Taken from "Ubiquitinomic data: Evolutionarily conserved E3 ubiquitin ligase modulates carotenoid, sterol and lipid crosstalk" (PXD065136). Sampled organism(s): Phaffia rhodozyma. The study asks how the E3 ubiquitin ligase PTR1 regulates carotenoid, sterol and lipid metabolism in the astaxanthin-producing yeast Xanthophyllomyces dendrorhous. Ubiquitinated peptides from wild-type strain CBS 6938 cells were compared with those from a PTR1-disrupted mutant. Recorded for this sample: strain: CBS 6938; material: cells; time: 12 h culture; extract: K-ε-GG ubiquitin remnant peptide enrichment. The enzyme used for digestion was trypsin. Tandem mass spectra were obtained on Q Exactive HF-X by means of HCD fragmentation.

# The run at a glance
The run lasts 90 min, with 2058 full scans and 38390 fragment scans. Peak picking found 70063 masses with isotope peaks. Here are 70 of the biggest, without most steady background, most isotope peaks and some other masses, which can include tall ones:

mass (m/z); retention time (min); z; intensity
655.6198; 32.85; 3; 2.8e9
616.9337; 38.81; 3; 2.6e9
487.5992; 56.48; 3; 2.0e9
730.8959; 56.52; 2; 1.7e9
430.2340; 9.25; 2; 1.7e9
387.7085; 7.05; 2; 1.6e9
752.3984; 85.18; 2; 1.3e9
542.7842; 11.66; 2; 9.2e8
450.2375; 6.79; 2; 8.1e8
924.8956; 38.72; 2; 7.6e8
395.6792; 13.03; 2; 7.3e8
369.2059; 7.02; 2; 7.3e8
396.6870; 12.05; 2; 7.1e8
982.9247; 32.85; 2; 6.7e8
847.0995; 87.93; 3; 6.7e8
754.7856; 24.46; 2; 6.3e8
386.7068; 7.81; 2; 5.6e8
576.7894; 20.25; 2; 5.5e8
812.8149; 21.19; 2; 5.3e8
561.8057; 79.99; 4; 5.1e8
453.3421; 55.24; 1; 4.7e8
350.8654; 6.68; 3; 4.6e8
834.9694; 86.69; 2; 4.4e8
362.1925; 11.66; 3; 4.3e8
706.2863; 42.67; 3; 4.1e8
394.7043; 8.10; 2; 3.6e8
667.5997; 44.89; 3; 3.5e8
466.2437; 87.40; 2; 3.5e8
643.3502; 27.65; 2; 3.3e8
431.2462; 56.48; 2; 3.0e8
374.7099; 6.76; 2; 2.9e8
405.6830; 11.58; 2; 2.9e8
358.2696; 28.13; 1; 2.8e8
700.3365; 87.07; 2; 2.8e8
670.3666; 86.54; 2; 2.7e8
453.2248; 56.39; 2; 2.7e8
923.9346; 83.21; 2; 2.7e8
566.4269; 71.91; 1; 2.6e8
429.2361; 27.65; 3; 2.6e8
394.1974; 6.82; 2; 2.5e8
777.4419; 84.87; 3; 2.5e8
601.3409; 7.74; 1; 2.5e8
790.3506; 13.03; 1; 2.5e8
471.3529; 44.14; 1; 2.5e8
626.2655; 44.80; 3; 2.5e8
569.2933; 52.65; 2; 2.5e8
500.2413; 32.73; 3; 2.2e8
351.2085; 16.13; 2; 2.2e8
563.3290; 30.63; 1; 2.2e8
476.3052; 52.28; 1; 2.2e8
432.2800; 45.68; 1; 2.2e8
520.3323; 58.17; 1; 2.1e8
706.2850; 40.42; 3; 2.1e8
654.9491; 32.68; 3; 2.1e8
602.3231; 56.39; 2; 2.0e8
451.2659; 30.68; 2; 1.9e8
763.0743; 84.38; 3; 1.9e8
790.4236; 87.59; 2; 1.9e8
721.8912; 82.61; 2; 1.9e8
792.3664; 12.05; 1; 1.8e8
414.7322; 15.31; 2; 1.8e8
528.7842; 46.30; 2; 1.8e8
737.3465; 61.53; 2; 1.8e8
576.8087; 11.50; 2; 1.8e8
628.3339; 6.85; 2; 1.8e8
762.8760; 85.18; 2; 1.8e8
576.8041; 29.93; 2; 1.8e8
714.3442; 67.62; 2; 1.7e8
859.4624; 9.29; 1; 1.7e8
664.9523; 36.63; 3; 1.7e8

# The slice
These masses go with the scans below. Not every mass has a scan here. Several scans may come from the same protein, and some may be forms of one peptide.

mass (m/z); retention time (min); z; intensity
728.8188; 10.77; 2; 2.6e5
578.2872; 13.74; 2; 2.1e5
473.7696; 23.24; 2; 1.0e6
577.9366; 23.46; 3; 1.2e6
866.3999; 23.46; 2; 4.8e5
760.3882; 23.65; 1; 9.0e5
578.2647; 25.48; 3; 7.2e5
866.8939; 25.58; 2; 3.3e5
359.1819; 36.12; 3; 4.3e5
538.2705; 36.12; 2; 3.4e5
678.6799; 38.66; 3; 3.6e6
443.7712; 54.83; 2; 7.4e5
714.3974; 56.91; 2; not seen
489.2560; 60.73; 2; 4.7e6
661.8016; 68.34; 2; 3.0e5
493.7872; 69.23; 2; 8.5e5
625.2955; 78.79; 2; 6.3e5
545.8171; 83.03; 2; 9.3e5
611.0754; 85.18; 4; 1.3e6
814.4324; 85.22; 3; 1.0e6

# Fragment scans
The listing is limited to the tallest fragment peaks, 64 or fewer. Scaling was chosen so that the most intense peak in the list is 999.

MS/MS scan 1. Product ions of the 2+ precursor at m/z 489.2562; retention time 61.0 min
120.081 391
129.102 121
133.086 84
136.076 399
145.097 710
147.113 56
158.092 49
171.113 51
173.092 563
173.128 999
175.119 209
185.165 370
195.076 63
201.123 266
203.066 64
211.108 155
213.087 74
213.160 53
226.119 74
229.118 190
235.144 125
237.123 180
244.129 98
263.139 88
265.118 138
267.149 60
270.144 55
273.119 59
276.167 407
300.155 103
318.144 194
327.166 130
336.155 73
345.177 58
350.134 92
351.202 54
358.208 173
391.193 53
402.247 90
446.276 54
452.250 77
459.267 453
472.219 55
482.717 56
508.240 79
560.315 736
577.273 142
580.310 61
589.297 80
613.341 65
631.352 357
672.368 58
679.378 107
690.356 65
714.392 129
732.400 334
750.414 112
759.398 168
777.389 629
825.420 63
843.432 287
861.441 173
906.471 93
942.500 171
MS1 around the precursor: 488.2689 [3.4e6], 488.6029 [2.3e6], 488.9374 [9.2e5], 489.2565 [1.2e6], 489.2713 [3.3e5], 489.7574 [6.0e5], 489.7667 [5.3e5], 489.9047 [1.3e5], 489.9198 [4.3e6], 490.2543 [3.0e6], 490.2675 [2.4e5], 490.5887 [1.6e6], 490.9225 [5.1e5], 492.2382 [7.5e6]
Leading candidate: TVSLWDTR (very strong)
Assigned peaks: {"175.119": "y1+", "276.167": "y2+", "391.193": "y3+", "577.273": "y4+", "690.356": "y5+", "777.389": "y6+", "201.123": "b2+", "158.092": "y1-NH3+", "270.144": "b3-H2O+", "173.128": "a2+"}

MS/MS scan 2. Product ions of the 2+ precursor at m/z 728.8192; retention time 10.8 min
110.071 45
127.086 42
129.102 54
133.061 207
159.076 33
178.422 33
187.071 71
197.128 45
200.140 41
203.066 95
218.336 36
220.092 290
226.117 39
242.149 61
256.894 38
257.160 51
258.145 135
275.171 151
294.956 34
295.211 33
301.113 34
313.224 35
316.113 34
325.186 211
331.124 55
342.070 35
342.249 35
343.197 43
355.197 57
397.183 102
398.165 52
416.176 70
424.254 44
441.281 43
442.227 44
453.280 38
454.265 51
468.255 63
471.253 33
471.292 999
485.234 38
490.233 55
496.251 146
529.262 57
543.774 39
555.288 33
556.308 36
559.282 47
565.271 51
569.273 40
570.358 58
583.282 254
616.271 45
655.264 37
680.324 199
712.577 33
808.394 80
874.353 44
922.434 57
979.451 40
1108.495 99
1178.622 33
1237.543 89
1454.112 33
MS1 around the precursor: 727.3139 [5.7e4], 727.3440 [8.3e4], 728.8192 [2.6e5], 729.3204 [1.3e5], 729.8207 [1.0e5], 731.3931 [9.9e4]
Leading candidate: TSAHVSPQNGEESN (very strong)
Assigned peaks: {"133.061": "y1+", "220.092": "y2+", "874.353": "y8+", "397.183": "b4+", "496.251": "b5+", "583.282": "b6+", "808.394": "b8+", "922.434": "b9+", "979.451": "b10+", "490.233": "b10++", "1108.495": "b11+", "1237.543": "b12+", "203.066": "y2-NH3+", "331.124": "y3-H2O+", "565.271": "b6-H2O+", "468.255": "a5+", "555.288": "a6+", "301.113": "int. NGE", "316.113": "int. GEE", "655.264": "int. PQNGEE", "110.071": "imm. H"}

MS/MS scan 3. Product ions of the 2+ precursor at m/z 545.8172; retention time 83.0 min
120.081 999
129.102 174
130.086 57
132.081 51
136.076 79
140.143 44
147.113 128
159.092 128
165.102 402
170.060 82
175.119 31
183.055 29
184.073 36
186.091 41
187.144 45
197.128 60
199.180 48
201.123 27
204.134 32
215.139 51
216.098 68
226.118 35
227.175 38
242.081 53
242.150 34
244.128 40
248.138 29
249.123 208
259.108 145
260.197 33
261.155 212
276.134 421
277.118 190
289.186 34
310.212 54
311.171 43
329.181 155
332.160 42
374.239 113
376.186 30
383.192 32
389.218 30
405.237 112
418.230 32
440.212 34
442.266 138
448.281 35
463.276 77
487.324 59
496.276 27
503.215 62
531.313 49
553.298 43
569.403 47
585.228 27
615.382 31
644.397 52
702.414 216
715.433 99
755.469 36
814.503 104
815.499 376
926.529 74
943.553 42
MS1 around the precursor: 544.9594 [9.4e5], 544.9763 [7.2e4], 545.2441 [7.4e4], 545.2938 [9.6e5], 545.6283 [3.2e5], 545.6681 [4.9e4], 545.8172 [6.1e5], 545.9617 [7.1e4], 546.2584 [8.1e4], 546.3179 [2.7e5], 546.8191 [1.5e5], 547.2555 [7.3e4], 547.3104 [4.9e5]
Leading candidate: FQLSQLINK (very strong)
Assigned peaks: {"147.113": "y1+", "261.155": "y2+", "374.239": "y3+", "487.324": "y4+", "615.382": "y5+", "702.414": "y6+", "815.499": "y7+", "943.553": "y8+", "276.134": "b2+", "389.218": "b3+", "129.102": "y1-H2O+", "130.086": "y1-NH3+", "244.128": "y2-NH3+", "926.529": "y8-NH3+", "463.276": "y8-H2O++", "259.108": "b2-NH3+", "248.138": "a2+", "199.180": "int. LI-CO", "201.123": "int. LS", "216.098": "int. SQ", "227.175": "int. LI", "242.150": "int. QL", "311.171": "int. QLS-H2O", "329.181": "int. QLS", "442.266": "int. LSQL", "120.081": "imm. F"}

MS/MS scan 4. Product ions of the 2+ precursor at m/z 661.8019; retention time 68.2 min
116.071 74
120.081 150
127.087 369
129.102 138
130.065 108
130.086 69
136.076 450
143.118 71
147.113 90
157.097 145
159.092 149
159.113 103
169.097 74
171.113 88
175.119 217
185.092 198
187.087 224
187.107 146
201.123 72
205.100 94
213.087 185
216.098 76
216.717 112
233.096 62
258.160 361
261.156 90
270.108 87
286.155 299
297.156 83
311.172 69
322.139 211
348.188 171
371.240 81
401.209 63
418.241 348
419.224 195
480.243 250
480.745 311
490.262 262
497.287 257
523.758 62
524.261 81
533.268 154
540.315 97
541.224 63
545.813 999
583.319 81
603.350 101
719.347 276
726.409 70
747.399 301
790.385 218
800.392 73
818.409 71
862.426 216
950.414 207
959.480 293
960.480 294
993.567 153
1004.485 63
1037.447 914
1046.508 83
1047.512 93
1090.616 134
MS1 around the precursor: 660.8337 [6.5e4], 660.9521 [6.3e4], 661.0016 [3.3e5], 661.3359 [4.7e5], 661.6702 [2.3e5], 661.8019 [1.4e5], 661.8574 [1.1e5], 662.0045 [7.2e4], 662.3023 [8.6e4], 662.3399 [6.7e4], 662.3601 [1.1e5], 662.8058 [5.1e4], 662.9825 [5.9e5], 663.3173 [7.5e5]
Leading candidate: VWSC[Carbamidomethyl]AWDGSVR (very strong)
Assigned peaks: {"175.119": "y1+", "418.241": "y4+", "533.268": "y5+", "719.347": "y6+", "790.385": "y7+", "950.414": "y8+", "1037.447": "y9+", "286.155": "b2+", "258.160": "a2+", "159.092": "imm. W"}

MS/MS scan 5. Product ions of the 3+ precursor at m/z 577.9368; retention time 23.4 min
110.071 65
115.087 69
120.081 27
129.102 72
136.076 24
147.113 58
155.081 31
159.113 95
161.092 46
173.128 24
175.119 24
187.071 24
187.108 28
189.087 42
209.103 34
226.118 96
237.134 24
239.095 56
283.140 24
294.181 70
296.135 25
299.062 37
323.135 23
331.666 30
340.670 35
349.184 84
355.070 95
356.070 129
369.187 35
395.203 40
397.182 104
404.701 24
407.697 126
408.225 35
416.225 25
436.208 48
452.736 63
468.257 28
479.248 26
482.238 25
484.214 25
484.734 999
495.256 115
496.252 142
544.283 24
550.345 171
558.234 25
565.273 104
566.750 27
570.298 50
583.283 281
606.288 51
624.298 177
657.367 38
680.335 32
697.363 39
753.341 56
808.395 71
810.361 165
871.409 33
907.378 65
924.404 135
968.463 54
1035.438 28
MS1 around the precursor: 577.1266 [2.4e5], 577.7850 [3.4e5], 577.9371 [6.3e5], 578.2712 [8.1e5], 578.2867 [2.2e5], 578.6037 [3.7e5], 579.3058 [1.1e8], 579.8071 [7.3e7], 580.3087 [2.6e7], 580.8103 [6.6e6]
Against scan 2, this peptide measures about 275.16 Da heavier. The peaks in common include scan 2's b4+, b5+, b6+ and b8+. Shifted by that mass: that scan's y1+ to 408.225 (y3+ here), y2+ to 495.256 (y4+ here).
Leading candidate: TSAHVSPQNGEESNFK (very strong)
Assigned peaks: {"147.113": "y1+", "294.181": "y2+", "408.225": "y3+", "495.256": "y4+", "624.298": "y5+", "753.341": "y6+", "810.361": "y7+", "924.404": "y8+", "189.087": "b2+", "397.182": "b4+", "496.252": "b5+", "583.283": "b6+", "680.335": "b7+", "340.670": "b7++", "808.395": "b8+", "404.701": "b8++", "129.102": "y1-H2O+", "606.288": "y5-H2O+", "907.378": "y8-NH3+", "1035.438": "y9-NH3+", "566.750": "y10-NH3++", "565.273": "b6-H2O+", "283.140": "b6-H2O++", "331.666": "b7-H2O++", "161.092": "a2+", "369.187": "a4+", "468.257": "a5+", "159.113": "int. VS-CO", "187.071": "int. GE", "187.108": "int. VS", "209.103": "int. AH", "226.118": "int. PQ", "237.134": "int. HV", "296.135": "int. SAH", "395.203": "int. SAHV", "110.071": "imm. H", "120.081": "imm. F"}

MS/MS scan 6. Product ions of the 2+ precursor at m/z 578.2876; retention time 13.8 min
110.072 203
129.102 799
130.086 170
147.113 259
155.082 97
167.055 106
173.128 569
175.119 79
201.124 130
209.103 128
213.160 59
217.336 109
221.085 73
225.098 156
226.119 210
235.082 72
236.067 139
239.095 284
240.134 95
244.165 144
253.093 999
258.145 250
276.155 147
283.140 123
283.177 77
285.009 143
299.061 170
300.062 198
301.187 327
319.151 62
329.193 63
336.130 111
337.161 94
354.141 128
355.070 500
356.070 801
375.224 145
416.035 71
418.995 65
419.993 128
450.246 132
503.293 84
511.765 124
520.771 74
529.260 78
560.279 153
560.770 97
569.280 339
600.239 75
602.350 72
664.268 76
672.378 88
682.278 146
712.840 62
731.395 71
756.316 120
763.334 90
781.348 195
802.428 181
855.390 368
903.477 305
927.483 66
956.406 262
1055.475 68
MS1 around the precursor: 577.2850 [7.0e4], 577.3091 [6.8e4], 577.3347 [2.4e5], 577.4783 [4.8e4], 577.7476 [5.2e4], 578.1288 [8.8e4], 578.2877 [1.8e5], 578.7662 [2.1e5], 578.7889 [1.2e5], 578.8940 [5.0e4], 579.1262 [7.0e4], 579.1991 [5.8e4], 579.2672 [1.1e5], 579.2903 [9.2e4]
Leading candidate: DHTAEQVVEK (very strong)
Assigned peaks: {"147.113": "y1+", "276.155": "y2+", "375.224": "y3+", "602.350": "y5+", "731.395": "y6+", "802.428": "y7+", "903.477": "y8+", "520.771": "y9++", "253.093": "b2+", "354.141": "b3+", "682.278": "b6+", "781.348": "b7+", "129.102": "y1-H2O+", "130.086": "y1-NH3+", "258.145": "y2-H2O+", "511.765": "y9-H2O++", "235.082": "b2-H2O+", "336.130": "b3-H2O+", "664.268": "b6-H2O+", "763.334": "b7-H2O+", "225.098": "a2+", "569.280": "prec-H2O++", "110.072": "imm. H"}

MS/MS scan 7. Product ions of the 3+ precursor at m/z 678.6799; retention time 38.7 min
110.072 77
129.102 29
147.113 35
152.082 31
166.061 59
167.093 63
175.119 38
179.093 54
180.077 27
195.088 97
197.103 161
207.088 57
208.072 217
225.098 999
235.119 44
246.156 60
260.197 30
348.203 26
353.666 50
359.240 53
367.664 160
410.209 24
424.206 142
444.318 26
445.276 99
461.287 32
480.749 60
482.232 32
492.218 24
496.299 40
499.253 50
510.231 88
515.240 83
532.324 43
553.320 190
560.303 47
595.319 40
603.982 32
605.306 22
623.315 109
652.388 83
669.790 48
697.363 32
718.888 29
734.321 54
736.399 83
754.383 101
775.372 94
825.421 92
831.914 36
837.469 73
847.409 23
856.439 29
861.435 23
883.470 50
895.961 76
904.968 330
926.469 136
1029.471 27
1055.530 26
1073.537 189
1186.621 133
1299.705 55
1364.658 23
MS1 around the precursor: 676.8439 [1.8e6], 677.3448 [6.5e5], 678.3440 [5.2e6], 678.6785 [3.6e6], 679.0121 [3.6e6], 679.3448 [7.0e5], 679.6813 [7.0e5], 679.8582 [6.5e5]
Leading candidate: SHPTSSHLLFTAGHDGQIK isolated at M+1 (very strong)
Assigned peaks: {"147.113": "y1+", "260.197": "y2+", "445.276": "y4+", "560.303": "y5+", "697.363": "y6+", "754.383": "y7+", "825.421": "y8+", "926.469": "y9+", "1073.537": "y10+", "1186.621": "y11+", "1299.705": "y12+", "718.888": "y13++", "856.439": "y16++", "904.968": "y17++", "225.098": "b2+", "510.231": "b5+", "734.321": "b7+", "367.664": "b7++", "847.409": "b8+", "424.206": "b8++", "480.749": "b9++", "129.102": "y1-H2O+", "1055.530": "y10-H2O+", "895.961": "y17-H2O++", "207.088": "b2-H2O+", "492.218": "b5-H2O+", "197.103": "a2+", "482.232": "a5+", "167.093": "int. GH-CO", "195.088": "int. GH", "235.119": "int. HP", "623.315": "int. PTSSHL", "110.072": "imm. H"}

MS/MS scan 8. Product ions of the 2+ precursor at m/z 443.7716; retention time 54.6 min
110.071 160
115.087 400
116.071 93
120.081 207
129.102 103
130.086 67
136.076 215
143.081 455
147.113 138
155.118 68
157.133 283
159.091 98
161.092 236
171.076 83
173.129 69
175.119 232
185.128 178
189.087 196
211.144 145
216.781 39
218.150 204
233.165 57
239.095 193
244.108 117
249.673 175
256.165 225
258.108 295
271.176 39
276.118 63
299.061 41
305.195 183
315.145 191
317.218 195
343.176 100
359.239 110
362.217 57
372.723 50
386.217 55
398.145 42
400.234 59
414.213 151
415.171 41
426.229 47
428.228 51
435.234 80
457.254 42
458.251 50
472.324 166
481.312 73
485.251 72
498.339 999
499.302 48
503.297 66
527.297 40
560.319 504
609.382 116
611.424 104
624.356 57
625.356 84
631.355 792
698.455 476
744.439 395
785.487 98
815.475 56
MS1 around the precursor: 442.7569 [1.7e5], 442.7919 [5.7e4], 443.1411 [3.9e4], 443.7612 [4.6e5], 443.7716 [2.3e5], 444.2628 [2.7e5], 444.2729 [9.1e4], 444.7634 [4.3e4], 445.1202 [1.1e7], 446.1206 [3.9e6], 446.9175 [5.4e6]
Leading candidate: TSSIPLIR (very strong)
Assigned peaks: {"175.119": "y1+", "498.339": "y4+", "249.673": "y4++", "611.424": "y5+", "698.455": "y6+", "785.487": "y7+", "189.087": "b2+", "276.118": "b3+", "271.176": "y2-NH3+", "481.312": "y4-NH3+", "171.076": "b2-H2O+", "258.108": "b3-H2O+", "161.092": "a2+"}

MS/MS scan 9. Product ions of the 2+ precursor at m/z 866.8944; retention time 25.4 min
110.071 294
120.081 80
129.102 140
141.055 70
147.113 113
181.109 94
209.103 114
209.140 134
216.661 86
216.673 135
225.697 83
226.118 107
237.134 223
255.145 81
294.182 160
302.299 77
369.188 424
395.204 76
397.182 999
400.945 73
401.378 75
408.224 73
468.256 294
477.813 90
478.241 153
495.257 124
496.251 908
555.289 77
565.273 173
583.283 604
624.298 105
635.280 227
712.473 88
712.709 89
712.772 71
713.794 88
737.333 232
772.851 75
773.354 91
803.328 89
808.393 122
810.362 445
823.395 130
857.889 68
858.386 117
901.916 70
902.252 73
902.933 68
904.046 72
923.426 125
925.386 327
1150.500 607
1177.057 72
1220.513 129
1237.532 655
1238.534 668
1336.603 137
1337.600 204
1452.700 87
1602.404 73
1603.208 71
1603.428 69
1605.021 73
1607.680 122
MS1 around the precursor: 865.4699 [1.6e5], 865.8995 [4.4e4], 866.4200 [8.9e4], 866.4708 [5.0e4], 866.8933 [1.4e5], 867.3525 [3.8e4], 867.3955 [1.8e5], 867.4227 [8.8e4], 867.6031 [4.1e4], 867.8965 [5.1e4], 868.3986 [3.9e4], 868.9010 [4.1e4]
Against scan 5, the neutral mass is about 0.99 Da heavier. The peaks in common include that scan's b6+, b8+, y1+, y2+, y3+, y4+, y5+ and y7+. Shifted by that mass: that scan's y8+ to 925.386.
Leading candidate: TSAHVSPQN[Deamidated]GEESNFK (very strong)
Assigned peaks: {"147.113": "y1+", "294.182": "y2+", "408.224": "y3+", "495.257": "y4+", "624.298": "y5+", "810.362": "y7+", "925.386": "y8+", "1150.500": "y10+", "1237.532": "y11+", "1336.603": "y12+", "737.333": "y13++", "772.851": "y14++", "397.182": "b4+", "496.251": "b5+", "583.283": "b6+", "808.393": "b8+", "923.426": "b9+", "1238.534": "b12+", "129.102": "y1-H2O+", "478.241": "b5-H2O+", "565.273": "b6-H2O+", "1220.513": "b12-H2O+", "369.188": "a4+", "468.256": "a5+", "555.289": "a6+", "857.889": "prec-H2O++", "858.386": "prec-NH3++", "181.109": "int. AH-CO", "209.103": "int. AH", "209.140": "int. HV-CO", "226.118": "int. PQ", "237.134": "int. HV", "395.204": "int. SAHV", "110.071": "imm. H", "120.081": "imm. F", "773.354": "y14++ 13C", "1337.600": "y12+ 13C"}

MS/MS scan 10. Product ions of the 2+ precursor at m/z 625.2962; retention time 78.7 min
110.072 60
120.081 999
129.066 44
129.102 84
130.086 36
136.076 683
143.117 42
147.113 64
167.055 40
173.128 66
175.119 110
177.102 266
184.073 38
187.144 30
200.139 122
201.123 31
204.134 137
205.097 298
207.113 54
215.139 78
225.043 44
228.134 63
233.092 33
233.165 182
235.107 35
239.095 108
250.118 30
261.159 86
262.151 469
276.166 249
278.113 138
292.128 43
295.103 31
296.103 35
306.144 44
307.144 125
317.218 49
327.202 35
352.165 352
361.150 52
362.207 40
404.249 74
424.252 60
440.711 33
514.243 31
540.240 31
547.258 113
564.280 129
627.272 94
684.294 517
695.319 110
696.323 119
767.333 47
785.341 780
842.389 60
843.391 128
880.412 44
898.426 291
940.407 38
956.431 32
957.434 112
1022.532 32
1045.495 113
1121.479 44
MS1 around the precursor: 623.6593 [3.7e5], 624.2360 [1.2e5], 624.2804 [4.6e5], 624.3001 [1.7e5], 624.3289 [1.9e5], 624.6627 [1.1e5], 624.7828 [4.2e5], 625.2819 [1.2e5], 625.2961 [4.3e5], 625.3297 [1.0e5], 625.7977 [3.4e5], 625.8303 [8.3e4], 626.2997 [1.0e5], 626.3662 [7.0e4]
Leading candidate: GFFLTGSYDSR (very strong)
Assigned peaks: {"175.119": "y1+", "262.151": "y2+", "540.240": "y4+", "627.272": "y5+", "684.294": "y6+", "785.341": "y7+", "898.426": "y8+", "1045.495": "y9+", "205.097": "b2+", "352.165": "b3+", "767.333": "y7-H2O+", "880.412": "y8-H2O+", "440.711": "y8-H2O++", "514.243": "y9-H2O++", "177.102": "a2+", "187.144": "int. LT-CO", "215.139": "int. LT", "233.165": "int. FL-CO", "261.159": "int. FL", "362.207": "int. FLT", "120.081": "imm. F", "136.076": "imm. Y"}
Likely also present: GAYNFMC[Carbamidomethyl]SLGK/2 at m/z 624.28, with b2+ 129.066, y1+ 147.113, y2+ 204.134, b3+ 292.128, y3+ 317.218, y4+ 404.249, y5+ 564.280, y6+ 695.319, y7+ 842.389, y8+ 956.431

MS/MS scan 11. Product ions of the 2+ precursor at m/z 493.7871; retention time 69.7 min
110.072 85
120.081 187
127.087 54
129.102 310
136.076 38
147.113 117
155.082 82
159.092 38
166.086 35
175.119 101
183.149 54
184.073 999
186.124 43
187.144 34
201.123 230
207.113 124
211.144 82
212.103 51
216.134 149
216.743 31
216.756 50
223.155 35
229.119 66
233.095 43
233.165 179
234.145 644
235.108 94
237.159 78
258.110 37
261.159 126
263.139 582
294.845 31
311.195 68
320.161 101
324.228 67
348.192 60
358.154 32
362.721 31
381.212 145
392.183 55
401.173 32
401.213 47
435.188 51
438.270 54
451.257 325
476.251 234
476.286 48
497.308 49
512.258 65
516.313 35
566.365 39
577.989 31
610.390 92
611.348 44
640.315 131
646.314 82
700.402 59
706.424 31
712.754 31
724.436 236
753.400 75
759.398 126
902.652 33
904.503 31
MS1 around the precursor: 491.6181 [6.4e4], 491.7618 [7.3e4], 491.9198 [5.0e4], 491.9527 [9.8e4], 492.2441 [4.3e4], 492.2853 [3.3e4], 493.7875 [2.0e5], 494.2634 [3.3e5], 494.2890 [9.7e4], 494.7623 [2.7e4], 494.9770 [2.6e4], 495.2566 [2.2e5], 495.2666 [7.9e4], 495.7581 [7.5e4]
Leading candidate: TGKPLIGGPF (very strong)
Assigned peaks: {"166.086": "y1+", "263.139": "y2+", "320.161": "y3+", "700.402": "y7+", "497.308": "b5+", "610.390": "b6+", "724.436": "b8+", "362.721": "b8++", "706.424": "b8-H2O+", "120.081": "imm. F"}

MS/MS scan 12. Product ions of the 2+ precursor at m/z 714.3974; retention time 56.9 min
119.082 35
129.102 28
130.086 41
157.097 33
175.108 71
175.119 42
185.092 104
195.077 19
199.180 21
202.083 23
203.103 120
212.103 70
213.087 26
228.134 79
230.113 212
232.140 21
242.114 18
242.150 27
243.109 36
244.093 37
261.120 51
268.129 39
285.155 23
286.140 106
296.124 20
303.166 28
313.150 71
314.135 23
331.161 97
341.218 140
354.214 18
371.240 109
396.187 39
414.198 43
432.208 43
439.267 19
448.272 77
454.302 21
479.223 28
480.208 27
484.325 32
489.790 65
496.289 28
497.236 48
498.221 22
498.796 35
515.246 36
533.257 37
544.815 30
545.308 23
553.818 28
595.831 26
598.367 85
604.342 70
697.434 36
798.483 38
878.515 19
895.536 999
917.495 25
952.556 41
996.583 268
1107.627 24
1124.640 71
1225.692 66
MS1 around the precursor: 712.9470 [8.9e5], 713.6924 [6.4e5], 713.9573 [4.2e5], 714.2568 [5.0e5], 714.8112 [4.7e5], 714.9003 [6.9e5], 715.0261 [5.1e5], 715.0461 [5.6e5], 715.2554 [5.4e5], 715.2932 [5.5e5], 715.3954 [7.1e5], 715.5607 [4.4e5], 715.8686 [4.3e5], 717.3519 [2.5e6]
Leading candidate: TTTQTPTVNLPVR (very strong)
Assigned peaks: {"175.119": "y1+", "371.240": "y3+", "484.325": "y4+", "598.367": "y5+", "697.434": "y6+", "798.483": "y7+", "895.536": "y8+", "448.272": "y8++", "996.583": "y9+", "498.796": "y9++", "1124.640": "y10+", "1225.692": "y11+", "203.103": "b2+", "432.208": "b4+", "533.257": "b5+", "354.214": "y3-NH3+", "878.515": "y8-NH3+", "439.267": "y8-H2O++", "489.790": "y9-H2O++", "553.818": "y10-H2O++", "604.342": "y11-H2O++", "185.092": "b2-H2O+", "286.140": "b3-H2O+", "414.198": "b4-H2O+", "515.246": "b5-H2O+", "175.108": "a2+", "212.103": "int. TQ-H2O", "228.134": "int. NL", "230.113": "int. TQ", "313.150": "int. TTQ-H2O", "331.161": "int. TTQ"}

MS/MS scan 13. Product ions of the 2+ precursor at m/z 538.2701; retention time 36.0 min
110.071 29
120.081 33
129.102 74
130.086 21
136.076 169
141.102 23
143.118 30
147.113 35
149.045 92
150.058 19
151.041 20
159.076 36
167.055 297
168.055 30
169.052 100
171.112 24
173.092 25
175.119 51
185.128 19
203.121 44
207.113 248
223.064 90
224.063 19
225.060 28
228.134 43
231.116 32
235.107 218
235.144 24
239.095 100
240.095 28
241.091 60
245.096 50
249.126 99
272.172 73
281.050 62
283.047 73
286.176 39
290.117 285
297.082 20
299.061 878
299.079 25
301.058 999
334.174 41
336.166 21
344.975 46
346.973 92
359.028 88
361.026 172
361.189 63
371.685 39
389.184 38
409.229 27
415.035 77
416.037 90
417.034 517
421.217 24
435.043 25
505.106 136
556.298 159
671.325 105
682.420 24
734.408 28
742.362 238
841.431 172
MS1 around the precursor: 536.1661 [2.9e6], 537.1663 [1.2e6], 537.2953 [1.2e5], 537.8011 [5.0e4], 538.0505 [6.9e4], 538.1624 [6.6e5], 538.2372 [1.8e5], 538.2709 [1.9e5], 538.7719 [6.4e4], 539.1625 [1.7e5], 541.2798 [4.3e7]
Leading candidate: AYVADFHPR (very strong)
Assigned peaks: {"175.119": "y1+", "272.172": "y2+", "409.229": "y3+", "556.298": "y4+", "671.325": "y5+", "336.166": "y5++", "742.362": "y6+", "371.685": "y6++", "841.431": "y7+", "421.217": "y7++", "235.107": "b2+", "334.174": "b3+", "207.113": "a2+", "110.071": "imm. H", "120.081": "imm. F", "136.076": "imm. Y"}

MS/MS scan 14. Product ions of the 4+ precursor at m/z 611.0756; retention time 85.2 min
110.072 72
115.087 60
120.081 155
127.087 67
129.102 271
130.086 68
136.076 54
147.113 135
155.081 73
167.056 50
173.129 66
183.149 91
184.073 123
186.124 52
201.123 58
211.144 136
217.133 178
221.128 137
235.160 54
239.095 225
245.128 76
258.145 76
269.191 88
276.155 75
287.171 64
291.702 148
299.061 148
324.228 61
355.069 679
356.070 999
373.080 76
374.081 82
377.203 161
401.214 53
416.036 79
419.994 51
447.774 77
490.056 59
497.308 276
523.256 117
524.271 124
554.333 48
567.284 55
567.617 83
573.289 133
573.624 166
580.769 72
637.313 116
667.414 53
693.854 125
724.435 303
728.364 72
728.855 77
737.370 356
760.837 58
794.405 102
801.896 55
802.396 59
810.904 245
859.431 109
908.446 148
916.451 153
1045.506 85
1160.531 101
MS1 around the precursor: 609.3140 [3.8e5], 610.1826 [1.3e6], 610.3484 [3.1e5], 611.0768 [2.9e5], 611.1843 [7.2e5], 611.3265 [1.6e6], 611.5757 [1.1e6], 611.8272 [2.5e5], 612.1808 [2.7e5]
Leading candidate: TGKPLIGGPFSLLDHNGNVFTEK (very strong)
Assigned peaks: {"147.113": "y1+", "276.155": "y2+", "377.203": "y3+", "524.271": "y4+", "794.405": "y7+", "908.446": "y8+", "1045.506": "y9+", "523.256": "y9++", "1160.531": "y10+", "580.769": "y10++", "637.313": "y11++", "693.854": "y12++", "810.904": "y14++", "859.431": "y15++", "573.289": "y15+++", "916.451": "y17++", "287.171": "b3+", "497.308": "b5+", "667.414": "b7+", "724.435": "b8+", "129.102": "y1-H2O+", "130.086": "y1-NH3+", "258.145": "y2-H2O+", "728.364": "y13-H2O++", "728.855": "y13-NH3++", "801.896": "y14-H2O++", "802.396": "y14-NH3++", "127.087": "int. GP-CO", "155.081": "int. GP", "173.129": "int. SL-CO", "183.149": "int. PL-CO", "186.124": "int. GK", "201.123": "int. SL", "211.144": "int. PL", "217.133": "int. PF-CO", "245.128": "int. PF", "324.228": "int. PLI", "110.072": "imm. H", "120.081": "imm. F", "573.624": "y15+++ 13C"}

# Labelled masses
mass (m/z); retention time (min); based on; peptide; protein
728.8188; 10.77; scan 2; TSAHVSPQNGEESN; Probable sco1-involved in stabilization of cox1p and cox2p (A0A0F7SLH0)
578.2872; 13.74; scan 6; DHTAEQVVEK; Probable sco1-involved in stabilization of cox1p and cox2p (A0A0F7SLH0)
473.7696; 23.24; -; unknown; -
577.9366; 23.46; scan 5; TSAHVSPQNGEESNFK; Probable sco1-involved in stabilization of cox1p and cox2p (A0A0F7SLH0)
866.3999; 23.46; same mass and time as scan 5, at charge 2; TSAHVSPQNGEESNFK; Probable sco1-involved in stabilization of cox1p and cox2p (A0A0F7SLH0)
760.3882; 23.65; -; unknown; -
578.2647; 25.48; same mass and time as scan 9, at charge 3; TSAHVSPQN[Deamidated]GEESNFK; Probable sco1-involved in stabilization of cox1p and cox2p (A0A0F7SLH0)
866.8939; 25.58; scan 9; TSAHVSPQN[Deamidated]GEESNFK; Probable sco1-involved in stabilization of cox1p and cox2p (A0A0F7SLH0)
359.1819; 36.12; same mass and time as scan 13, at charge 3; AYVADFHPR; Probable sco1-involved in stabilization of cox1p and cox2p (A0A0F7SLH0)
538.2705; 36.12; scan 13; AYVADFHPR; Probable sco1-involved in stabilization of cox1p and cox2p (A0A0F7SLH0)
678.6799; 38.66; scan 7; SHPTSSHLLFTAGHDGQIK isolated at M+1; YTM1
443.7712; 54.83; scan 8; TSSIPLIR; YTM1
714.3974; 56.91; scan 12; TTTQTPTVNLPVR; YTM1
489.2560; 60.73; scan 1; TVSLWDTR; YTM1
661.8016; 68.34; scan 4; VWSC[Carbamidomethyl]AWDGSVR; YTM1
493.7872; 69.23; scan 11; TGKPLIGGPF; Probable sco1-involved in stabilization of cox1p and cox2p (A0A0F7SLH0)
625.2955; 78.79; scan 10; GFFLTGSYDSR; YTM1
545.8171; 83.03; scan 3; FQLSQLINK; YTM1
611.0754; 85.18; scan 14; TGKPLIGGPFSLLDHNGNVFTEK; Probable sco1-involved in stabilization of cox1p and cox2p (A0A0F7SLH0)
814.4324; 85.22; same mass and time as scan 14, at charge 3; TGKPLIGGPFSLLDHNGNVFTEK; Probable sco1-involved in stabilization of cox1p and cox2p (A0A0F7SLH0)

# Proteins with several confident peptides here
- Scans 1, 3, 4, 7, 8, 10 and 12: 7 peptides of Ribosome biogenesis protein YTM1 (YTM1, A0A0F7SKC8, Phaffia rhodozyma). These scans cover residues 2-14, 38-46, 120-130, 333-343, 385-392 and 407-433 of its 487 residues.
- Scans 2, 5, 6, 9, 11, 13 and 14: 6 peptides of Probable sco1-involved in stabilization of cox1p and cox2p (A0A0F7SLH0, Phaffia rhodozyma). These scans cover residues 57-72, 133-155, 216-224 and 282-291 of its 312 residues.